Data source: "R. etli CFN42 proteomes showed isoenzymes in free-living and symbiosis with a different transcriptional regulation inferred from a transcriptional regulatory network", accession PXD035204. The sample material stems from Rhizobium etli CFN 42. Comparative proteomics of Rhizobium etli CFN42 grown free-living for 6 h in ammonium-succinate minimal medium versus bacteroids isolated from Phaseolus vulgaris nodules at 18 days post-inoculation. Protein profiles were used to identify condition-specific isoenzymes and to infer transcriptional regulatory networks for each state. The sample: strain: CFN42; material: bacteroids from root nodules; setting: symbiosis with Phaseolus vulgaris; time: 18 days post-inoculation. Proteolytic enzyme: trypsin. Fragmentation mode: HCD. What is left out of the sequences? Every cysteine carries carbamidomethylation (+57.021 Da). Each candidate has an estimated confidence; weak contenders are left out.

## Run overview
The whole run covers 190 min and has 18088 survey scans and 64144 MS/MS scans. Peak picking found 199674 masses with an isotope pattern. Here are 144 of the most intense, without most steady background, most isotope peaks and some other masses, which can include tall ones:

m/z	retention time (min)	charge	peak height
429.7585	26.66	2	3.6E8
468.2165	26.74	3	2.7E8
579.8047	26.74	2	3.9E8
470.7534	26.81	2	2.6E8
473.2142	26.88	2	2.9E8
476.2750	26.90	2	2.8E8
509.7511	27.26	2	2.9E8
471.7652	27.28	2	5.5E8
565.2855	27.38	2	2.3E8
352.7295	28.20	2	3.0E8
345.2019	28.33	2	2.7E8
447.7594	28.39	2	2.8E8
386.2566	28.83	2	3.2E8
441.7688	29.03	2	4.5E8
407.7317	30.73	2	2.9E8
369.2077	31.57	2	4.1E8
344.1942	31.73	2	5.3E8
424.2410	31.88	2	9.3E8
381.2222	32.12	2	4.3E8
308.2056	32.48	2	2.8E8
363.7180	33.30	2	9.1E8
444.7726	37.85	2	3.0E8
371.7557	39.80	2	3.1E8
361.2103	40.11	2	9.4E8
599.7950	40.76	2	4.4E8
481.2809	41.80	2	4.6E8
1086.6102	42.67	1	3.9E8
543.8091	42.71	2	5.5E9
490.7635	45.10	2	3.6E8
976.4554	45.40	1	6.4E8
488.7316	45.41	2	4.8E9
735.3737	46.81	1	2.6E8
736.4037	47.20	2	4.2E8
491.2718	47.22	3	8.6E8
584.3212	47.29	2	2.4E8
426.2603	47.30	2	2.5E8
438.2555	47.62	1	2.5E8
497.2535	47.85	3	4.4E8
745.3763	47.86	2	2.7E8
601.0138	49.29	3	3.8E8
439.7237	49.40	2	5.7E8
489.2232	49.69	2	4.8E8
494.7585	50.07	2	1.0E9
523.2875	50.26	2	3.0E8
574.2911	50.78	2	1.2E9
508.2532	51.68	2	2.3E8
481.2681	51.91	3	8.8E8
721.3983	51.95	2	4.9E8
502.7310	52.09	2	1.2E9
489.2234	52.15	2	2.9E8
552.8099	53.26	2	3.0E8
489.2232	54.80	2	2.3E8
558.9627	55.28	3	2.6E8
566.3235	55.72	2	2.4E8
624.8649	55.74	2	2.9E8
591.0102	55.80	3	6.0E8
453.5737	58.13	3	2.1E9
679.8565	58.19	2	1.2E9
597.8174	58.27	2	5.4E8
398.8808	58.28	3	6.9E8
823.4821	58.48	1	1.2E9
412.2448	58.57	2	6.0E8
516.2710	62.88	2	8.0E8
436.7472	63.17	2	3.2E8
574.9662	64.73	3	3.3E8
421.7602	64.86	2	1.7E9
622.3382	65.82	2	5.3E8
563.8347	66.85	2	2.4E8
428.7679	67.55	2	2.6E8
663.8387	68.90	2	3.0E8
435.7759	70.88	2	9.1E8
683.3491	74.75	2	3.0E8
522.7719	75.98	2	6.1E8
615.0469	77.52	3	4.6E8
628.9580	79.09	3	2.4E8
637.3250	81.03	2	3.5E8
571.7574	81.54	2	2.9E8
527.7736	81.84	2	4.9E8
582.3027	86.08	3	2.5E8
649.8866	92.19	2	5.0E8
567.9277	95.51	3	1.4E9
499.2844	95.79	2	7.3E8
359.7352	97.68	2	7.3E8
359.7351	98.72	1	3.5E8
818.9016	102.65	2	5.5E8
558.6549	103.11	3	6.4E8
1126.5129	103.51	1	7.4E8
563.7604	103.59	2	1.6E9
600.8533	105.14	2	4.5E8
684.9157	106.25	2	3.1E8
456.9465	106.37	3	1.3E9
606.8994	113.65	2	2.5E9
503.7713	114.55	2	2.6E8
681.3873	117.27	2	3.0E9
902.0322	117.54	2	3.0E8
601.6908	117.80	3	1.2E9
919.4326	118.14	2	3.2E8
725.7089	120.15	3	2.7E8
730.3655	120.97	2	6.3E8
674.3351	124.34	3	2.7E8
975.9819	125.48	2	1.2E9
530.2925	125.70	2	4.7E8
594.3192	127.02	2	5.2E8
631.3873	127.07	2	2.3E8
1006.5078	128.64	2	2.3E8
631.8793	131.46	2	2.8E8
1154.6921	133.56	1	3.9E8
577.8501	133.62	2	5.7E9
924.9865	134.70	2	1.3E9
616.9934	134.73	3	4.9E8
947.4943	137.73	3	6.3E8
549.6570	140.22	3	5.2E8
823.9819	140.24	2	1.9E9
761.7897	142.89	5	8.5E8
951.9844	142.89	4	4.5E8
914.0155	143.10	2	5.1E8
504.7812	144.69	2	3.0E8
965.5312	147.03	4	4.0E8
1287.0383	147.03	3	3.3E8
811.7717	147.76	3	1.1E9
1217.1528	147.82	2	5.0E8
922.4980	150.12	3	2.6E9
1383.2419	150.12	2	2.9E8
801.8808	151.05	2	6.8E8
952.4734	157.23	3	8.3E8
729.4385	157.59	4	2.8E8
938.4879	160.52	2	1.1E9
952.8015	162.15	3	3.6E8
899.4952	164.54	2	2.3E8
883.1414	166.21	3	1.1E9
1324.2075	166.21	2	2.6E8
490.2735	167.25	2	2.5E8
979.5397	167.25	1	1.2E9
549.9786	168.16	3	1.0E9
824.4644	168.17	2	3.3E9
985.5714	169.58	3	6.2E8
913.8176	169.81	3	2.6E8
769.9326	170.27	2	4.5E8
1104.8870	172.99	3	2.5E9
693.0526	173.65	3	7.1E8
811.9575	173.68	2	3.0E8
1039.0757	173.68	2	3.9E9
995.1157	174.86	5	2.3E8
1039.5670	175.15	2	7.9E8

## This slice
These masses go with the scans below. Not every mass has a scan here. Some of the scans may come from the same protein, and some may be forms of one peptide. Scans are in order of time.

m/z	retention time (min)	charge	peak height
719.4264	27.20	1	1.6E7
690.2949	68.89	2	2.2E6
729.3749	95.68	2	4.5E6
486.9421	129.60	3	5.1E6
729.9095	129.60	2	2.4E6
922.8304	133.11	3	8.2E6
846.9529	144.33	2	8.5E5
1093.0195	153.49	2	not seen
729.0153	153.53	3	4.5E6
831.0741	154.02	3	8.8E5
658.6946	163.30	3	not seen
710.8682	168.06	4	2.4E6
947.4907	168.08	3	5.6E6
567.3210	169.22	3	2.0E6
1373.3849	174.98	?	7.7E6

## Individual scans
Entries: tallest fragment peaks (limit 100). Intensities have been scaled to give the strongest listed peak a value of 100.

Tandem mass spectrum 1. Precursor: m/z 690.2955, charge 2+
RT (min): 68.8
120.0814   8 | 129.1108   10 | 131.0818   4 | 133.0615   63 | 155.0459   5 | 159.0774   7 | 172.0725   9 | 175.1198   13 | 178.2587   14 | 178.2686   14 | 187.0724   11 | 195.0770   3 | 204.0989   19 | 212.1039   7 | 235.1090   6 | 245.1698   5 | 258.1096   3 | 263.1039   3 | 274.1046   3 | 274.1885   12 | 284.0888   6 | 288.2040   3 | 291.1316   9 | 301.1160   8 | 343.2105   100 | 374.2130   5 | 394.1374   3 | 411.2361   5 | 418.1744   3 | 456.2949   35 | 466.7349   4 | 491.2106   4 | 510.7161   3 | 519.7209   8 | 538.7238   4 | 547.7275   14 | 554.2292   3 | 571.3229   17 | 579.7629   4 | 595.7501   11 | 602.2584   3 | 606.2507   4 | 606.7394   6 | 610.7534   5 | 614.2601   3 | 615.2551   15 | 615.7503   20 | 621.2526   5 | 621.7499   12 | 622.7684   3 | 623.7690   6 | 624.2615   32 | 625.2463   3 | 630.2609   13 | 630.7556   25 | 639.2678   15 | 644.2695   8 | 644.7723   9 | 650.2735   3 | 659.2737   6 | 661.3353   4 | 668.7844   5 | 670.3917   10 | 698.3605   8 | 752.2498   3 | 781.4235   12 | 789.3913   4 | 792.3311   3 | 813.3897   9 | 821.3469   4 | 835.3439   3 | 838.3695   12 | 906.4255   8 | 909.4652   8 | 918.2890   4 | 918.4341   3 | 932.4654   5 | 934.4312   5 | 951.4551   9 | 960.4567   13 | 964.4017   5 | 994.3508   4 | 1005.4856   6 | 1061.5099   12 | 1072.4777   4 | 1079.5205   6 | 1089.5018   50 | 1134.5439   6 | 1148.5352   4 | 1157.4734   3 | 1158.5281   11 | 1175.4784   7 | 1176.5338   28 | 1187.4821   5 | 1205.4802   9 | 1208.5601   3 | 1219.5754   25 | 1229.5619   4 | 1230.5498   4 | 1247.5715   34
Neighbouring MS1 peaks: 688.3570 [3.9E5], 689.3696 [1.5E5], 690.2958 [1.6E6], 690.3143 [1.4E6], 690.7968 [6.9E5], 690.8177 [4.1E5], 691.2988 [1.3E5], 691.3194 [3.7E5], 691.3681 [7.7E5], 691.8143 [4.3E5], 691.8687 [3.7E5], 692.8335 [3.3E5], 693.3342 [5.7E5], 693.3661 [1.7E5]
Shortlist: not identified
Several fragments fit a peptide of similar m/z: GNEQLRDFESAN [z=2] - 133.0615 = y1, 172.0725 = b2, 204.0989 = y2, 291.1316 = y3, 301.1160 = b3, 698.3605 = b6, 813.3897 = b7, 838.3695 = y7, 951.4551 = y8, 960.4567 = b8, 1089.5018 = b9, 1176.5338 = b10, 1208.5601 = y10, 1247.5715 = b11

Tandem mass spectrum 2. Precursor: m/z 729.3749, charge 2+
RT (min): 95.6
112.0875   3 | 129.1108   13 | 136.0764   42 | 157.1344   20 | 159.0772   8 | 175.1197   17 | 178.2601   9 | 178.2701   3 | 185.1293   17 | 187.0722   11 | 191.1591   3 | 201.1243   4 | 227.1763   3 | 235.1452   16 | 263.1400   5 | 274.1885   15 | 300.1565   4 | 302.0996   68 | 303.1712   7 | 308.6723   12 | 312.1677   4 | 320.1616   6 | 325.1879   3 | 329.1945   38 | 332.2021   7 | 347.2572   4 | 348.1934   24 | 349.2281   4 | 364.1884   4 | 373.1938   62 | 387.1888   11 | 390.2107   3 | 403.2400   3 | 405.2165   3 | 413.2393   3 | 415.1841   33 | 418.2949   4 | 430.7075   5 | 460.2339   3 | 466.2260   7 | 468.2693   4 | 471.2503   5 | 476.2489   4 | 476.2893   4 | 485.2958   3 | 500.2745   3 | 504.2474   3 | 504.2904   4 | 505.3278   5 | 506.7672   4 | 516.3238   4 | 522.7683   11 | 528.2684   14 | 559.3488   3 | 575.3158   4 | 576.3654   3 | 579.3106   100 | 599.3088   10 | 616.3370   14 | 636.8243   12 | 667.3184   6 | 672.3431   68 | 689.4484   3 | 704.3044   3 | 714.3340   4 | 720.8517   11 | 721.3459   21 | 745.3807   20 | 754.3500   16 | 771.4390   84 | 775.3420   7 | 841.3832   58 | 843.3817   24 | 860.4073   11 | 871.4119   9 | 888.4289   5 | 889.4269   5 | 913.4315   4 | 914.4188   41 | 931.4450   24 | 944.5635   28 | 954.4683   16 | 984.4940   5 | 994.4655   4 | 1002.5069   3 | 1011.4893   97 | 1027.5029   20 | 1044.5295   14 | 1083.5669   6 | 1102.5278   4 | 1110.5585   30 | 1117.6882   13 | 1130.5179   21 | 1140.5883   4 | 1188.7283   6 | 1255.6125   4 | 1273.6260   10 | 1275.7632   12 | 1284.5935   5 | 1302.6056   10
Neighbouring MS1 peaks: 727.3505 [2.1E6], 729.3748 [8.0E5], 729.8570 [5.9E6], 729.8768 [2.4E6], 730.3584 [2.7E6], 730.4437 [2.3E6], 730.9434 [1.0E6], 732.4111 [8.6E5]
Shortlist:
#1 ALYVGISSYNSQR, 0.99
Fragment matches: 175.1197 = y1, 390.2107 = y3, 667.3184 = y5, 754.3500 = y6, 841.3832 = y7, 954.4683 = y8, 1011.4893 = y9, 1110.5585 = y10, 1273.6260 = y11, 185.1293 = b2, 348.1934 = b3, 994.4655 = y9-NH3, 1255.6125 = y11-H2O, 157.1344 = a2, 320.1616 = int(YVG), 112.0875 = immonium R-NH3, 136.0764 = immonium Y
Further peaks fit a co-eluting peptide: DADLLADEMRPGR [z=2] - 187.0722 = b2, 302.0996 = b3, 329.1945 = y3, 415.1841 = b4, 485.2958 = y4, 528.2684 = b5, 599.3088 = b6, 616.3370 = y5, 714.3340 = b7, 745.3807 = y6, 843.3817 = b8, 860.4073 = y7, 931.4450 = y8, 1044.5295 = y9, 1130.5179 = b10, 1284.5935 = b12

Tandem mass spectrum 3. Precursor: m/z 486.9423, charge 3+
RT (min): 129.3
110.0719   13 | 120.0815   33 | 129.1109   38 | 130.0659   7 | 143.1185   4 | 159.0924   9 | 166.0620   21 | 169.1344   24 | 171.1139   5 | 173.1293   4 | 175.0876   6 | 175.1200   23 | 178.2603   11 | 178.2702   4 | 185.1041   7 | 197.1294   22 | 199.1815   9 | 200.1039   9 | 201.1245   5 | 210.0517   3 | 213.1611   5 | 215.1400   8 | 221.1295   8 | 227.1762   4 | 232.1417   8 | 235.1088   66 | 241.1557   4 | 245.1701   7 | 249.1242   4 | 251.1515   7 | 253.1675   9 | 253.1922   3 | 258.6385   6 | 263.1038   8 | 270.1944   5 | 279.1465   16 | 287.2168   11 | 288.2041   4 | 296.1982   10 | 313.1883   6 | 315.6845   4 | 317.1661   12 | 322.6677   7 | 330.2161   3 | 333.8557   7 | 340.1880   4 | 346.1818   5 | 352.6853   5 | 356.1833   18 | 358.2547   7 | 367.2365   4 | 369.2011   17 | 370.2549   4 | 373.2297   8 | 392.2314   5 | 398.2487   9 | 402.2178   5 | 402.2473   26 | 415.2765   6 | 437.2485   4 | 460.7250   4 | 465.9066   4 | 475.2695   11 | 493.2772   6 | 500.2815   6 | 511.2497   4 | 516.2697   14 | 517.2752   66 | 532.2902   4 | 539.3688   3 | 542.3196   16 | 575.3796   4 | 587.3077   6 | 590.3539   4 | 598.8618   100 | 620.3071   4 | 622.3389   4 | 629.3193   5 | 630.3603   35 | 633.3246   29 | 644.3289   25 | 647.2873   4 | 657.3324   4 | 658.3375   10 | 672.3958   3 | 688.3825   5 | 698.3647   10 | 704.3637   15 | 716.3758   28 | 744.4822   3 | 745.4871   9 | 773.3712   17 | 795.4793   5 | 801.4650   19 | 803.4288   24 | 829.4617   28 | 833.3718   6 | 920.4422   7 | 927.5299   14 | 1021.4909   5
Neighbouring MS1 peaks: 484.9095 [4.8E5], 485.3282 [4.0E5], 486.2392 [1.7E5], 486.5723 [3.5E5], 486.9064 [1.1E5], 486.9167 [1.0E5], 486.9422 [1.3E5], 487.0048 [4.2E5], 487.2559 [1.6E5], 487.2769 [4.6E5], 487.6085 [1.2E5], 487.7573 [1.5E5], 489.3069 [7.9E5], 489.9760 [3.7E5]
Shortlist:
#1 DFIRPSIIDNIR, 0.99
Fragment matches: 175.1200 = y1, 288.2041 = y2, 402.2473 = y3, 517.2752 = y4, 630.3603 = y5, 315.6845 = y5^2, 927.5299 = y8, 542.3196 = y9^2, 598.8618 = y10^2, 672.3958 = y11^2, 263.1038 = b2, 532.2902 = b4, 716.3758 = b6, 829.4617 = b7, 270.1944 = y2-H2O, 590.3539 = y10-NH3^2, 698.3647 = b6-H2O, 235.1088 = a2, 688.3825 = a6, 801.4650 = a7, 120.0815 = immonium F

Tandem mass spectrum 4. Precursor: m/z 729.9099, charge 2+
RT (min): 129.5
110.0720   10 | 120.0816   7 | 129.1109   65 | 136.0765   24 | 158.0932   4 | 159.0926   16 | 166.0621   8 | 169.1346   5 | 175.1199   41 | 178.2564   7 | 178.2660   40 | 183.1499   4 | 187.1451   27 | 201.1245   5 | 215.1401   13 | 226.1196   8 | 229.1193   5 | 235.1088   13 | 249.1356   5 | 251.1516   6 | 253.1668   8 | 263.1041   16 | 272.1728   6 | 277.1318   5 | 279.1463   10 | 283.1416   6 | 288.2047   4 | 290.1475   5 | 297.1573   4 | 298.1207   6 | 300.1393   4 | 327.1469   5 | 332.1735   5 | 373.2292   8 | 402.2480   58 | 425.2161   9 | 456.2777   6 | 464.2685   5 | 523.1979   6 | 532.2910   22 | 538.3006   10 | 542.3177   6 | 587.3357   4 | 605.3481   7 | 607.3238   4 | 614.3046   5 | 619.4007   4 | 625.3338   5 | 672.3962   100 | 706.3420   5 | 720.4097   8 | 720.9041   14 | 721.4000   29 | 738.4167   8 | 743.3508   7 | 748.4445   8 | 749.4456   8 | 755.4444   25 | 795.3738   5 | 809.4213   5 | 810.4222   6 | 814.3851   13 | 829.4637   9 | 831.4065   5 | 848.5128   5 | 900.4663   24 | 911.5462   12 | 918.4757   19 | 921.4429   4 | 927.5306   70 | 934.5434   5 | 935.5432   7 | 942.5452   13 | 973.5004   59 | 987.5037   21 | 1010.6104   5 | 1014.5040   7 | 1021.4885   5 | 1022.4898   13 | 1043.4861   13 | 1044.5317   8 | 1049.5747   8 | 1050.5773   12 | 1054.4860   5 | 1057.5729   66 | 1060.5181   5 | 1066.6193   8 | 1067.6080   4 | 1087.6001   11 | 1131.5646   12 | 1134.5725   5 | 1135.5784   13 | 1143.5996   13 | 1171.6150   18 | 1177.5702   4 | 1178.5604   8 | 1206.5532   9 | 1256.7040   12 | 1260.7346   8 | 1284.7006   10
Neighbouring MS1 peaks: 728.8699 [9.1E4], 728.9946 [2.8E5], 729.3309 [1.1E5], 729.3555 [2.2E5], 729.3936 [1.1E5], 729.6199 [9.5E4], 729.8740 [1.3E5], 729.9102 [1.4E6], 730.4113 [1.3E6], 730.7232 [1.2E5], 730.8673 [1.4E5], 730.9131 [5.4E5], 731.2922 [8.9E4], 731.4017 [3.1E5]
Same neutral mass as scan 3, at another charge and at about the same time. Shared peaks include scan 3's b4, b7, y1, y2, y3, y8, y9^2 and y11^2.
Shortlist:
#1 DFIRPSIIDNIR, 0.99
Fragment matches: 175.1199 = y1, 288.2047 = y2, 402.2480 = y3, 927.5306 = y8, 464.2685 = y8^2, 542.3177 = y9^2, 672.3962 = y11^2, 263.1041 = b2, 532.2910 = b4, 829.4637 = b7, 942.5452 = b8, 1057.5729 = b9, 1171.6150 = b10, 1284.7006 = b11, 158.0932 = y1-NH3, 235.1088 = a2, 1256.7040 = a11, 720.9041 = prec-H2O^2, 721.4000 = prec-NH3^2, 120.0816 = immonium F

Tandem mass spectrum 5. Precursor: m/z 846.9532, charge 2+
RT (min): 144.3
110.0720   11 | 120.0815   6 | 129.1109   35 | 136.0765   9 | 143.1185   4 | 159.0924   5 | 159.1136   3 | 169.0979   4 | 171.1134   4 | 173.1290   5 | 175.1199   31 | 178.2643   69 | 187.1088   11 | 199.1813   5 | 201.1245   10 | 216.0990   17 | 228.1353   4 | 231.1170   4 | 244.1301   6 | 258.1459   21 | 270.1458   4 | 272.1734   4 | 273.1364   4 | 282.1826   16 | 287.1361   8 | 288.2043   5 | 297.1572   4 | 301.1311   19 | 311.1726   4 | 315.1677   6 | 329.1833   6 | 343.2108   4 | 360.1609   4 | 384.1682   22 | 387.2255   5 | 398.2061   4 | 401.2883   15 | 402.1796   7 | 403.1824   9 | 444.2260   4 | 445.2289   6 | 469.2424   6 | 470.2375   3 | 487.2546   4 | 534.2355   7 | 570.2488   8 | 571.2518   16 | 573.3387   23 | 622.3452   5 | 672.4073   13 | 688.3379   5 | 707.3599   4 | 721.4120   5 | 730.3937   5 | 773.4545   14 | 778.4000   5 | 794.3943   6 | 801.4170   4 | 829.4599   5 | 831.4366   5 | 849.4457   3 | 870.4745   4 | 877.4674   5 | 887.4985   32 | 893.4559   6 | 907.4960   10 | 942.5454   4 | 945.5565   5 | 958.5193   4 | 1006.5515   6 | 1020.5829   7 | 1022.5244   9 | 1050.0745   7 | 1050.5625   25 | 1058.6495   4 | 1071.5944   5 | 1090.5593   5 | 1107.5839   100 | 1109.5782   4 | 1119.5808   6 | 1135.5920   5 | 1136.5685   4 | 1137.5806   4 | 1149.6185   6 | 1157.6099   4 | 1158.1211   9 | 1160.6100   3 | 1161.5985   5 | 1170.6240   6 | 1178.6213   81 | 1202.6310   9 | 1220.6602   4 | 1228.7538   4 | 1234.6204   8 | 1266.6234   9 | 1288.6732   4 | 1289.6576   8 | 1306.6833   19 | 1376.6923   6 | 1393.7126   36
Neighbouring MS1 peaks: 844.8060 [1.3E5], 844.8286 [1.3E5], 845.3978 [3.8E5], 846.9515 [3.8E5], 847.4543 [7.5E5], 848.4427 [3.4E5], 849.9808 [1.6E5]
Shortlist:
#1 VSISQAGYNTVGDLLR, 0.99
Fragment matches: 175.1199 = y1, 288.2043 = y2, 401.2883 = y3, 573.3387 = y5, 672.4073 = y6, 773.4545 = y7, 887.4985 = y8, 1050.5625 = y9, 1107.5839 = y10, 1178.6213 = y11, 1306.6833 = y12, 1393.7126 = y13, 187.1088 = b2, 387.2255 = b4, 870.4745 = y8-NH3, 1090.5593 = y10-NH3, 1160.6100 = y11-H2O, 1161.5985 = y11-NH3, 1288.6732 = y12-H2O, 1289.6576 = y12-NH3, 1376.6923 = y13-NH3, 169.0979 = b2-H2O, 282.1826 = b3-H2O, 159.1136 = a2, 173.1290 = int(SI-CO), 201.1245 = int(SI), 216.0990 = int(SQ), 258.1459 = int(TVG), 287.1361 = int(SQA), 297.1572 = int(NTV-H2O), 311.1726 = int(ISQ-H2O), 315.1677 = int(NTV), 329.1833 = int(ISQ), 136.0765 = immonium Y

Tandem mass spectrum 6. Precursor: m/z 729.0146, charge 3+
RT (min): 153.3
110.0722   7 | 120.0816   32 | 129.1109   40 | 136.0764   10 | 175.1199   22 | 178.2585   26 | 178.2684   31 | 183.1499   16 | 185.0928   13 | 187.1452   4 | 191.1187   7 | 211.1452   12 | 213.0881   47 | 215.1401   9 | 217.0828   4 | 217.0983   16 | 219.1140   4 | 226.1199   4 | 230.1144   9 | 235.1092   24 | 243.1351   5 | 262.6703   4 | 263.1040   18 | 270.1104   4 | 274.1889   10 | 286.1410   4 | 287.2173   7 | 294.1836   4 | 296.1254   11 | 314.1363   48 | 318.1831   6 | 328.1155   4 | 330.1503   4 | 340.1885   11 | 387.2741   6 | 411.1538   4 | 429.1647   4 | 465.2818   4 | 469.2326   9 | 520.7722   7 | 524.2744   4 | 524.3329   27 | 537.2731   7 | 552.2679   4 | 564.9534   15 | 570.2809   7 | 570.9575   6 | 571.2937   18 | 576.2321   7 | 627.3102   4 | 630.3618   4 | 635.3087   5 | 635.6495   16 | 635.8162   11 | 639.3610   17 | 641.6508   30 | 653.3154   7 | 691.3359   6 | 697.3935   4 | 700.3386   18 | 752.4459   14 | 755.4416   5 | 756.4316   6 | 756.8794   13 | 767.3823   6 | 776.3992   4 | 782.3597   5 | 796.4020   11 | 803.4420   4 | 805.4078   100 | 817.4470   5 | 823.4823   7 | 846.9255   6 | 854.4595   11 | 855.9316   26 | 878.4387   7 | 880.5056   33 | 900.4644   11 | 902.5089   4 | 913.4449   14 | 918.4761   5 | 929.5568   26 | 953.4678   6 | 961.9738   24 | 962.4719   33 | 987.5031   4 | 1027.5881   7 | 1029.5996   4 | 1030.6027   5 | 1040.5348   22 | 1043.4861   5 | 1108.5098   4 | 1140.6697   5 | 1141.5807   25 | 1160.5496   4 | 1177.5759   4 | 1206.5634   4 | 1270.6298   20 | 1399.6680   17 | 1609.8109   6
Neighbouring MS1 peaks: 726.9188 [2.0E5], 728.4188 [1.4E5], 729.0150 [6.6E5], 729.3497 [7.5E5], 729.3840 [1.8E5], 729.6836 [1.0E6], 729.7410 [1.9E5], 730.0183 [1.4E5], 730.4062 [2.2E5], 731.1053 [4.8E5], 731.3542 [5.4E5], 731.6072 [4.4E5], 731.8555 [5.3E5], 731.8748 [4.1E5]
Shortlist:
#1 FDPDTPLEETCGALDHIVR, 0.99
Fragment matches: 175.1199 = y1, 274.1889 = y2, 387.2741 = y3, 524.3329 = y4, 262.6703 = y4^2, 639.3610 = y5, 752.4459 = y6, 823.4823 = y7, 880.5056 = y8, 1040.5348 = y9, 520.7722 = y9^2, 1141.5807 = y10, 571.2937 = y10^2, 1270.6298 = y11, 635.8162 = y11^2, 1399.6680 = y12, 700.3386 = y12^2, 756.8794 = y13^2, 1609.8109 = y14, 805.4078 = y14^2, 855.9316 = y15^2, 913.4449 = y16^2, 961.9738 = y17^2, 641.6508 = y17^3, 263.1040 = b2, 576.2321 = b5, 627.3102 = y11-NH3^2, 691.3359 = y12-H2O^2, 796.4020 = y14-H2O^2, 846.9255 = y15-H2O^2, 953.4678 = y17-NH3^2, 235.1092 = a2, 183.1499 = int(PL-CO), 185.0928 = int(DP-CO), 211.1452 = int(PL), 213.0881 = int(DP), 215.1401 = int(LE-CO), 217.0828 = int(DT), 243.1351 = int(LE), 296.1254 = int(PDT-H2O), 314.1363 = int(PDT), 328.1155 = int(DPD), 340.1885 = int(PLE), 429.1647 = int(DPDT), 469.2326 = int(PLEE), 524.2744 = int(PDTPL), 570.2809 = int(PLEET), 653.3154 = int(PDTPLE), 110.0722 = immonium H, 120.0816 = immonium F, 962.4719 = y17^2 M+1

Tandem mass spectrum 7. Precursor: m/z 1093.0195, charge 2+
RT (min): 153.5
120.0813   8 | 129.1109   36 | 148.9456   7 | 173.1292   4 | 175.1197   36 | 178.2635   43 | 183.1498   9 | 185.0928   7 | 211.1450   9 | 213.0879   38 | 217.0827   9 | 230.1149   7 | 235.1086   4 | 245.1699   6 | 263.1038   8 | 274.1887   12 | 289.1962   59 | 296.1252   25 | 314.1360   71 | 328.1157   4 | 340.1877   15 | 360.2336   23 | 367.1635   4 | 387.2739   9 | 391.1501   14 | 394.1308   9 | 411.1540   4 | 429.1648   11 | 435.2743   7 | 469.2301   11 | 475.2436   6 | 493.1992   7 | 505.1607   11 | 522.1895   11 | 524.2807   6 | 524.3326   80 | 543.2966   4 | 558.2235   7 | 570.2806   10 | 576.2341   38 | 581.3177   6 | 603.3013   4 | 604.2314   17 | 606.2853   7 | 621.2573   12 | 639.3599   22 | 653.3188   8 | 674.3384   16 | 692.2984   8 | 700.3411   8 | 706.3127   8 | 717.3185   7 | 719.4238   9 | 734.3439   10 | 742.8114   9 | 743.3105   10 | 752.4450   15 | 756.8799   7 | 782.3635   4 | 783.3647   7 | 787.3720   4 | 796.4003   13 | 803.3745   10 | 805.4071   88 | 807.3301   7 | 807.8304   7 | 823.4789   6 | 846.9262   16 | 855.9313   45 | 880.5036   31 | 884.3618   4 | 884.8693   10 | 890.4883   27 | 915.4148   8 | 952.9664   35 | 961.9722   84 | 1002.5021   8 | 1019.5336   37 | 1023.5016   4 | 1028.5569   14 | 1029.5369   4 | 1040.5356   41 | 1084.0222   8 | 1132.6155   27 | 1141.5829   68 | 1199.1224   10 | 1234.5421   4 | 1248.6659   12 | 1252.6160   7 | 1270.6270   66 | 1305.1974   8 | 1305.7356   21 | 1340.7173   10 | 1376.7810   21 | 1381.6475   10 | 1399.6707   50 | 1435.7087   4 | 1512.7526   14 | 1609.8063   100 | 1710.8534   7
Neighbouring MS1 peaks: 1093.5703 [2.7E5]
Same neutral mass as scan 6, at another charge and at about the same time. Recurring here: scan 6's y11, y12, y12^2, y13^2, y14, y14^2, y15^2 and y17^2.
Shortlist:
#1 FDPDTPLEETCGALDHIVR, 0.99
Fragment matches: 175.1197 = y1, 274.1887 = y2, 387.2739 = y3, 524.3326 = y4, 639.3599 = y5, 752.4450 = y6, 823.4789 = y7, 880.5036 = y8, 1040.5356 = y9, 1141.5829 = y10, 1270.6270 = y11, 1399.6707 = y12, 700.3411 = y12^2, 1512.7526 = y13, 756.8799 = y13^2, 1609.8063 = y14, 805.4071 = y14^2, 1710.8534 = y15, 855.9313 = y15^2, 961.9722 = y17^2, 263.1038 = b2, 576.2341 = b5, 915.4148 = b8, 1023.5016 = y9-NH3, 1252.6160 = y11-H2O, 1381.6475 = y12-H2O, 796.4003 = y14-H2O^2, 846.9262 = y15-H2O^2, 952.9664 = y17-H2O^2, 558.2235 = b5-H2O, 235.1086 = a2, 1084.0222 = prec-H2O^2, 183.1498 = int(PL-CO), 185.0928 = int(DP-CO), 211.1450 = int(PL), 213.0879 = int(DP), 217.0827 = int(DT), 296.1252 = int(PDT-H2O), 314.1360 = int(PDT), 328.1157 = int(DPD), 340.1877 = int(PLE), 429.1648 = int(DPDT), 469.2301 = int(PLEE), 570.2806 = int(PLEET), 653.3188 = int(PDTPLE), 120.0813 = immonium F

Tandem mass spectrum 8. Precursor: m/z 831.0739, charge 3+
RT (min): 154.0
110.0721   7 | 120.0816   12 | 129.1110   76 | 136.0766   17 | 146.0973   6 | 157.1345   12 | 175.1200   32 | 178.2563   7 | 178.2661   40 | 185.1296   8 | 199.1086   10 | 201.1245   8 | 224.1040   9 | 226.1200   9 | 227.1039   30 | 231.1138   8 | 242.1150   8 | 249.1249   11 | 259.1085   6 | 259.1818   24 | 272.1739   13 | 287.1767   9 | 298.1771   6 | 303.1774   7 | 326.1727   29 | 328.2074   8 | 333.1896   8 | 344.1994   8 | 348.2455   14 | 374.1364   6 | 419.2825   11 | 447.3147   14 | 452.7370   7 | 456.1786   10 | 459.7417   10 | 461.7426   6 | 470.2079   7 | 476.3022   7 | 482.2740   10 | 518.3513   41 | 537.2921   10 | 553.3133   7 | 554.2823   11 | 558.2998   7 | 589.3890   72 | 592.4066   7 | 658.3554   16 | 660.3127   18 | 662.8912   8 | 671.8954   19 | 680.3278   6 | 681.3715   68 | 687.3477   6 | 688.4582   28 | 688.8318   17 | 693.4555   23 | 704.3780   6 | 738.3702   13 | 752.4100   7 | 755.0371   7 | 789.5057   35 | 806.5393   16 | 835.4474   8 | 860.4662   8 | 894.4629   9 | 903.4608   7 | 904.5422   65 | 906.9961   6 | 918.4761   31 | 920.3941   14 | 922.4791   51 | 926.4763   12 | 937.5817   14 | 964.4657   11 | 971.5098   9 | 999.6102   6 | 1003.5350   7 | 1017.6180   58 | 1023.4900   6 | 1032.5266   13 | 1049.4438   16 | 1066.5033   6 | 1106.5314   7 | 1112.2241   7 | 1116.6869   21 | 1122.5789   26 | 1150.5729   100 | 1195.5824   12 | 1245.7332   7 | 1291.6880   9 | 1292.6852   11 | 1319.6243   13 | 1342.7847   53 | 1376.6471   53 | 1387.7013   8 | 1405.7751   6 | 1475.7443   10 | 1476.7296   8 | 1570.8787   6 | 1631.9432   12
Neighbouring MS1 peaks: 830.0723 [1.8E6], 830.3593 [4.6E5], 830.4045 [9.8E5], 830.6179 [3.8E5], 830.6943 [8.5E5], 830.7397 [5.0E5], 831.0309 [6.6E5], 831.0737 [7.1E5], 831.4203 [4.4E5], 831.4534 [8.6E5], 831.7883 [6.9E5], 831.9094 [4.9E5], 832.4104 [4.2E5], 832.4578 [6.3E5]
Shortlist: unknown

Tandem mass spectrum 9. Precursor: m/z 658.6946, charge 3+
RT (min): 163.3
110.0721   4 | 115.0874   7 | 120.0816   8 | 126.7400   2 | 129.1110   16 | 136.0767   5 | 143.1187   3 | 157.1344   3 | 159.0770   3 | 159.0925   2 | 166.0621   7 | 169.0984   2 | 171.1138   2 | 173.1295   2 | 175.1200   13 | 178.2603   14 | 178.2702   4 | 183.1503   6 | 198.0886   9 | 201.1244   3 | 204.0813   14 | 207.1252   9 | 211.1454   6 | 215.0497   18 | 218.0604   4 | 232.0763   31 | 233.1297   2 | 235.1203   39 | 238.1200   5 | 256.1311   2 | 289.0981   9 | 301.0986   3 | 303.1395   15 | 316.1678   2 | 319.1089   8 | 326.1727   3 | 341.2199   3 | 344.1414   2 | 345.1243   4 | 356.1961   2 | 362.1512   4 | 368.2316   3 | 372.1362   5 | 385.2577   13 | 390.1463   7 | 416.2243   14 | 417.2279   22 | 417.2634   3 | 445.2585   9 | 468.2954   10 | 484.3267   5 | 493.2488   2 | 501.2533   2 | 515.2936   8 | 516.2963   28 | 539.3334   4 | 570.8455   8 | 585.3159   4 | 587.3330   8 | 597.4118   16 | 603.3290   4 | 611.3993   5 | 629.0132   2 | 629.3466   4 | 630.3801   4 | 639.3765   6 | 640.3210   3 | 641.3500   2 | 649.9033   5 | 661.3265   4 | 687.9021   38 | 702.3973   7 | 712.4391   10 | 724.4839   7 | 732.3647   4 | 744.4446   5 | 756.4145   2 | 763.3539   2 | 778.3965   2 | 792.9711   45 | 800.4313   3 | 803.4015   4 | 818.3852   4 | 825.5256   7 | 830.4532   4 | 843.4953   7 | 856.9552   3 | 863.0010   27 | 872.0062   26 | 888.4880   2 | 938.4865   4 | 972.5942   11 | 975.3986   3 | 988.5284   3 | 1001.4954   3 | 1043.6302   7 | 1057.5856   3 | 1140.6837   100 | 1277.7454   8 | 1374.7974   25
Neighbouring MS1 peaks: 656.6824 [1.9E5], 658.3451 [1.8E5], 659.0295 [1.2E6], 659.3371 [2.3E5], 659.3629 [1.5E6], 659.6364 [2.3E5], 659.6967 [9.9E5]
Shortlist:
#1 ACGTPLPHPAFLDLVPIR, 0.99
Fragment matches: 175.1200 = y1, 385.2577 = y3, 484.3267 = y4, 597.4118 = y5, 712.4391 = y6, 825.5256 = y7, 972.5942 = y8, 1043.6302 = y9, 1140.6837 = y10, 570.8455 = y10^2, 1277.7454 = y11, 639.3765 = y11^2, 1374.7974 = y12, 687.9021 = y12^2, 744.4446 = y13^2, 792.9711 = y14^2, 843.4953 = y15^2, 872.0062 = y16^2, 232.0763 = b2, 289.0981 = b3, 390.1463 = b4, 368.2316 = y3-NH3, 863.0010 = y16-H2O^2, 372.1362 = b4-H2O, 204.0813 = a2, 362.1512 = a4, 159.0770 = int(GT), 169.0984 = int(PA), 183.1503 = int(PL-CO), 207.1252 = int(PH-CO), 211.1454 = int(PL), 218.0604 = int(CG), 235.1203 = int(PH), 238.1200 = int(GTP-H2O), 256.1311 = int(GTP), 301.0986 = int(CGT-H2O), 316.1678 = int(PAF), 319.1089 = int(CGT), 445.2585 = int(PLPH), 110.0721 = immonium H, 120.0816 = immonium F

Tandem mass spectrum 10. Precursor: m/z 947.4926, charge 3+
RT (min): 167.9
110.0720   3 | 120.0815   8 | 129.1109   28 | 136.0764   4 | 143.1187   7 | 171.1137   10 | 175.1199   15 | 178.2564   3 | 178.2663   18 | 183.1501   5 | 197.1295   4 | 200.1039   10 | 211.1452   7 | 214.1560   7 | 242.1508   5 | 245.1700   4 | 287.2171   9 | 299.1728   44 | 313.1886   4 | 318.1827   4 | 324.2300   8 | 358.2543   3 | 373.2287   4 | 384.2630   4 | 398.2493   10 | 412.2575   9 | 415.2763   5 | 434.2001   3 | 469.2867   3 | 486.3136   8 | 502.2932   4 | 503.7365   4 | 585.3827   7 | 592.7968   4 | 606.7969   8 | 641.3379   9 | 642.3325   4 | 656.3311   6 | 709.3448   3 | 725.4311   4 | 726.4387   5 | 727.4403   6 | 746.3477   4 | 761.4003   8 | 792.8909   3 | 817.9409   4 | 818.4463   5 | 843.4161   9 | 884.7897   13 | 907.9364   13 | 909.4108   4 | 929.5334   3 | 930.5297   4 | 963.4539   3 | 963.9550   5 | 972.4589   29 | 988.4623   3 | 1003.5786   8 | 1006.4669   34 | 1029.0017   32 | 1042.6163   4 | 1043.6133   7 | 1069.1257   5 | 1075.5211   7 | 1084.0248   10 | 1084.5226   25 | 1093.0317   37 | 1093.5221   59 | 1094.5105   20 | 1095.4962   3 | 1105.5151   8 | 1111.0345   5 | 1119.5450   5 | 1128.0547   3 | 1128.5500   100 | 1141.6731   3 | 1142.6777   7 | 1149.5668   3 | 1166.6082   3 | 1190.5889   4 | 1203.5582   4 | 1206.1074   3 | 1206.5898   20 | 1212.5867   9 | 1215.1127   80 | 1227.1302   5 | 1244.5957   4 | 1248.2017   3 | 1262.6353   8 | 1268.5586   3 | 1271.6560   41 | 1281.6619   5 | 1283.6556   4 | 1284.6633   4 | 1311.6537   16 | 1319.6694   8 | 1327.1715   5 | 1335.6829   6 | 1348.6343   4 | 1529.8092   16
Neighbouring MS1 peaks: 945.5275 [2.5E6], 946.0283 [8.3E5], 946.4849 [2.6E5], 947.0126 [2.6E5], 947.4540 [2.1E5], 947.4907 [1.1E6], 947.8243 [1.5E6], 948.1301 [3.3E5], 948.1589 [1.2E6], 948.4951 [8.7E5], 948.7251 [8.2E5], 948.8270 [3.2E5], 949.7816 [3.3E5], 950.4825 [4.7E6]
Shortlist:
#1 FGIADVTAHYHVPLLLSPYGYSTYR, 0.45
#2 FGIADVTAHYHVPLLISPYGYSTYR, 0.45
The sequence fits with Ile and with Leu.
Fragment matches (top candidate): 175.1199 = y1, 746.3477 = y6, 909.4108 = y7, 1006.4669 = y8, 503.7365 = y8^2, 1206.5898 = y10, 1319.6694 = y11, 1529.8092 = y13, 318.1827 = b3, 1075.5211 = b10, 1212.5867 = b11, 606.7969 = b11^2, 1311.6537 = b12, 656.3311 = b12^2, 761.4003 = b14^2, 817.9409 = b15^2, 988.4623 = y8-H2O, 1283.6556 = a12, 110.0720 = immonium H, 120.0815 = immonium F, 136.0764 = immonium Y, 818.4463 = b15^2 M+1, 1284.6633 = a12 M+1

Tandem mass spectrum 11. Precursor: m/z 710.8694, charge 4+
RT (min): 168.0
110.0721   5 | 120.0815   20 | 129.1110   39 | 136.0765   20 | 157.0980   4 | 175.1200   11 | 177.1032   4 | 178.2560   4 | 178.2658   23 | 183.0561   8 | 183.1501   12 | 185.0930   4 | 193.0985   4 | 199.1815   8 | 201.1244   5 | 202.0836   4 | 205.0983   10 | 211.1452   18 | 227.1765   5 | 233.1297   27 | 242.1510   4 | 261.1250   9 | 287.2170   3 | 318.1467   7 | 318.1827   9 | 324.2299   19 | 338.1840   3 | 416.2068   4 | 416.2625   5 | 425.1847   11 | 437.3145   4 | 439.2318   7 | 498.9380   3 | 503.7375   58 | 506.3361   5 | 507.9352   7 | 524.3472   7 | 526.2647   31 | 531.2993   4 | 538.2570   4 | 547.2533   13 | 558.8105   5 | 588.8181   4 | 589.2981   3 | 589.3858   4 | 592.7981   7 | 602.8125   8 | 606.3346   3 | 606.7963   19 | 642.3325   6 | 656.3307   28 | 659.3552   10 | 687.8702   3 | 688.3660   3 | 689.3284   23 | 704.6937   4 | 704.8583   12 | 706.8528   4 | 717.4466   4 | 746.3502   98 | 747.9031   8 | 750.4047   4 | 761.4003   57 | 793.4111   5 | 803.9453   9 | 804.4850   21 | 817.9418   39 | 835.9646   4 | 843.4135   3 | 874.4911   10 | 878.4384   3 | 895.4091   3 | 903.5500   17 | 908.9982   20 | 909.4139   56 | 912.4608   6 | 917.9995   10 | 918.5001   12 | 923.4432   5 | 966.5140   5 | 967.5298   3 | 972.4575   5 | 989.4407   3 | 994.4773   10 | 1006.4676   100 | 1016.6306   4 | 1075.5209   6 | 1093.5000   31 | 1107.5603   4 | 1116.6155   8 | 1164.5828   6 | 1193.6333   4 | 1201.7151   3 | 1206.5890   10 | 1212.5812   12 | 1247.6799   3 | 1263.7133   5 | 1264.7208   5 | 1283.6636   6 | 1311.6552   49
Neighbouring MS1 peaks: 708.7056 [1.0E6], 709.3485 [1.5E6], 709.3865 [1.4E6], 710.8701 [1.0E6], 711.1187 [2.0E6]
Shortlist:
#1 FGIADVTAHYHVPLLLSPYGYSTYR, 0.50
#2 FGIADVTAHYHVPLLISPYGYSTYR, 0.50
The sequence fits with Ile and with Leu.
Fragment matches (top candidate): 175.1200 = y1, 338.1840 = y2, 439.2318 = y3, 526.2647 = y4, 689.3284 = y5, 746.3502 = y6, 909.4139 = y7, 1006.4676 = y8, 503.7375 = y8^2, 1093.5000 = y9, 547.2533 = y9^2, 1206.5890 = y10, 205.0983 = b2, 318.1827 = b3, 912.4608 = b9, 1075.5209 = b10, 1212.5812 = b11, 606.7963 = b11^2, 1311.6552 = b12, 656.3307 = b12^2, 704.8583 = b13^2, 761.4003 = b14^2, 507.9352 = b14^3, 817.9418 = b15^2, 874.4911 = b16^2, 917.9995 = b17^2, 989.4407 = y8-NH3, 908.9982 = b17-H2O^2, 177.1032 = a2, 1283.6636 = a12, 157.0980 = int(SP-CO), 183.1501 = int(PL-CO), 185.0930 = int(SP), 199.1815 = int(LL-CO), 201.1244 = int(VT), 211.1452 = int(PL), 227.1765 = int(LL), 233.1297 = int(PY-CO), 242.1510 = int(GIA), 261.1250 = int(PY), 318.1467 = int(PYG), 324.2299 = int(PLL), 437.3145 = int(PLLL), 524.3472 = int(PLLLS), 110.0721 = immonium H, 120.0815 = immonium F, 136.0765 = immonium Y, 918.5001 = b17^2 M+1

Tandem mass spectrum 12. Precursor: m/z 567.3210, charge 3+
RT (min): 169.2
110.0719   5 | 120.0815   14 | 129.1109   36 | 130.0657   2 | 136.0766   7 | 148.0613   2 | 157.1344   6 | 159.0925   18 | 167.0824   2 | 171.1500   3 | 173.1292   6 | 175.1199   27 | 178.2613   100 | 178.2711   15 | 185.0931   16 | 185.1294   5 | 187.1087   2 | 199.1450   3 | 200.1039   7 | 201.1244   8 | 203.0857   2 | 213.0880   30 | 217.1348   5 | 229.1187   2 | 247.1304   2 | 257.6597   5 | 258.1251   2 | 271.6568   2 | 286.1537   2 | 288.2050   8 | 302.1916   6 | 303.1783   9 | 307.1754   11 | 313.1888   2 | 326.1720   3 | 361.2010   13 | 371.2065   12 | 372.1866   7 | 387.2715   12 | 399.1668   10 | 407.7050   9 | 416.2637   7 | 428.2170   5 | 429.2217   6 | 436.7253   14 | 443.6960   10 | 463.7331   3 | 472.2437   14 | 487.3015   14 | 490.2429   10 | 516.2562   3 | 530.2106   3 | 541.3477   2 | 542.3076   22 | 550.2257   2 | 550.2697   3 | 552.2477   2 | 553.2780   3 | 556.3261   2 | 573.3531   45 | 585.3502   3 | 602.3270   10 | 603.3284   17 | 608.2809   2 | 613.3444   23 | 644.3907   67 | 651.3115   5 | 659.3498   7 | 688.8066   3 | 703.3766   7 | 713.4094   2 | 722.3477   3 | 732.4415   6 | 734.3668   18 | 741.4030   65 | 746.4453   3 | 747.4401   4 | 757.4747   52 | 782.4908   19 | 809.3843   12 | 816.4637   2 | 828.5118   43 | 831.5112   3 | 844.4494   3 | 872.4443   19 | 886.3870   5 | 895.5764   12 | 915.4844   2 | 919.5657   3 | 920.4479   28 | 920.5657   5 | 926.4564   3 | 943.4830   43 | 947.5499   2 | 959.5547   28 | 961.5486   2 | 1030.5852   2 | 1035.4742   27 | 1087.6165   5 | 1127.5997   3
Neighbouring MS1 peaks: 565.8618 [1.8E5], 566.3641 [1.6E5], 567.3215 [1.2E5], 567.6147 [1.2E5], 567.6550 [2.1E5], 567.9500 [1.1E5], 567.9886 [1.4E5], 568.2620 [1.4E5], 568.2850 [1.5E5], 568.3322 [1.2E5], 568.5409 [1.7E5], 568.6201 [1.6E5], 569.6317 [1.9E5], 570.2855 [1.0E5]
Shortlist:
#1 RGQSLAQMAIAWVLR, 0.99
Fragment matches: 175.1199 = y1, 288.2050 = y2, 387.2715 = y3, 573.3531 = y4, 644.3907 = y5, 757.4747 = y6, 828.5118 = y7, 959.5547 = y8, 1087.6165 = y9, 429.2217 = b4, 542.3076 = b5, 271.6568 = b5^2, 613.3444 = b6, 307.1754 = b6^2, 741.4030 = b7, 371.2065 = b7^2, 872.4443 = b8, 436.7253 = b8^2, 943.4830 = b9, 472.2437 = b9^2, 1127.5997 = b11, 556.3261 = y4-NH3, 428.2170 = b8-NH3^2, 926.4564 = b9-NH3, 463.7331 = b9-NH3^2, 585.3502 = a6, 713.4094 = a7, 844.4494 = a8, 915.4844 = a9, 157.1344 = int(LA-CO), 173.1292 = int(SL-CO), 185.1294 = int(LA), 200.1039 = int(AQ), 201.1244 = int(SL), 203.0857 = int(MA), 258.1251 = int(AW), 286.1537 = int(WV), 313.1888 = int(LAQ), 159.0925 = immonium W

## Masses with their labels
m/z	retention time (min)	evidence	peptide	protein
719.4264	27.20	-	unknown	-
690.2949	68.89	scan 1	unknown	-
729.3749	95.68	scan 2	ALYVGISSYNSQR	Probable oxidoreductase protein (Q2K7F5)
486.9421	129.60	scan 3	DFIRPSIIDNIR	Probable oxidoreductase protein (Q2K7F5)
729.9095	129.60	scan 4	DFIRPSIIDNIR	Probable oxidoreductase protein (Q2K7F5)
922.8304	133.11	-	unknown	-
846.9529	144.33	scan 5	VSISQAGYNTVGDLLR	Glycosyltransferase protein (Q2K029)
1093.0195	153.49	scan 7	FDPDTPLEETCGALDHIVR	Probable oxidoreductase protein (Q2K7F5)
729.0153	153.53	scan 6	FDPDTPLEETCGALDHIVR	Probable oxidoreductase protein (Q2K7F5)
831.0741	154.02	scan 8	unknown	-
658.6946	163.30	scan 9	ACGTPLPHPAFLDLVPIR	5-hydroxyisourate hydrolase (A0AAN1BHD3)
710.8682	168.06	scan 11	FGIADVTAHYHVPLLLSPYGYSTYR (I or L uncertain)	5-hydroxyisourate hydrolase (A0AAN1BHD3)
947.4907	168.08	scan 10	FGIADVTAHYHVPLLLSPYGYSTYR (I or L uncertain)	5-hydroxyisourate hydrolase (A0AAN1BHD3)
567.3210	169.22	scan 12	RGQSLAQMAIAWVLR	Probable oxidoreductase protein (Q2K7F5)
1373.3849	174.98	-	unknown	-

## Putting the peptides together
- Scans 2, 3, 4, 6, 7 and 12: 4 peptides of Probable oxidoreductase protein (RHE_CH02454, Q2K7F5). These scans cover residues 140-158, 162-174, 253-264 and 273-287 of its 343 residues.
- Scans 9, 10 and 11: 2 peptides of 5-hydroxyisourate hydrolase (NXC12_CH03258, A0AAN1BHD3). These scans cover residues 74-116 of its 118 residues.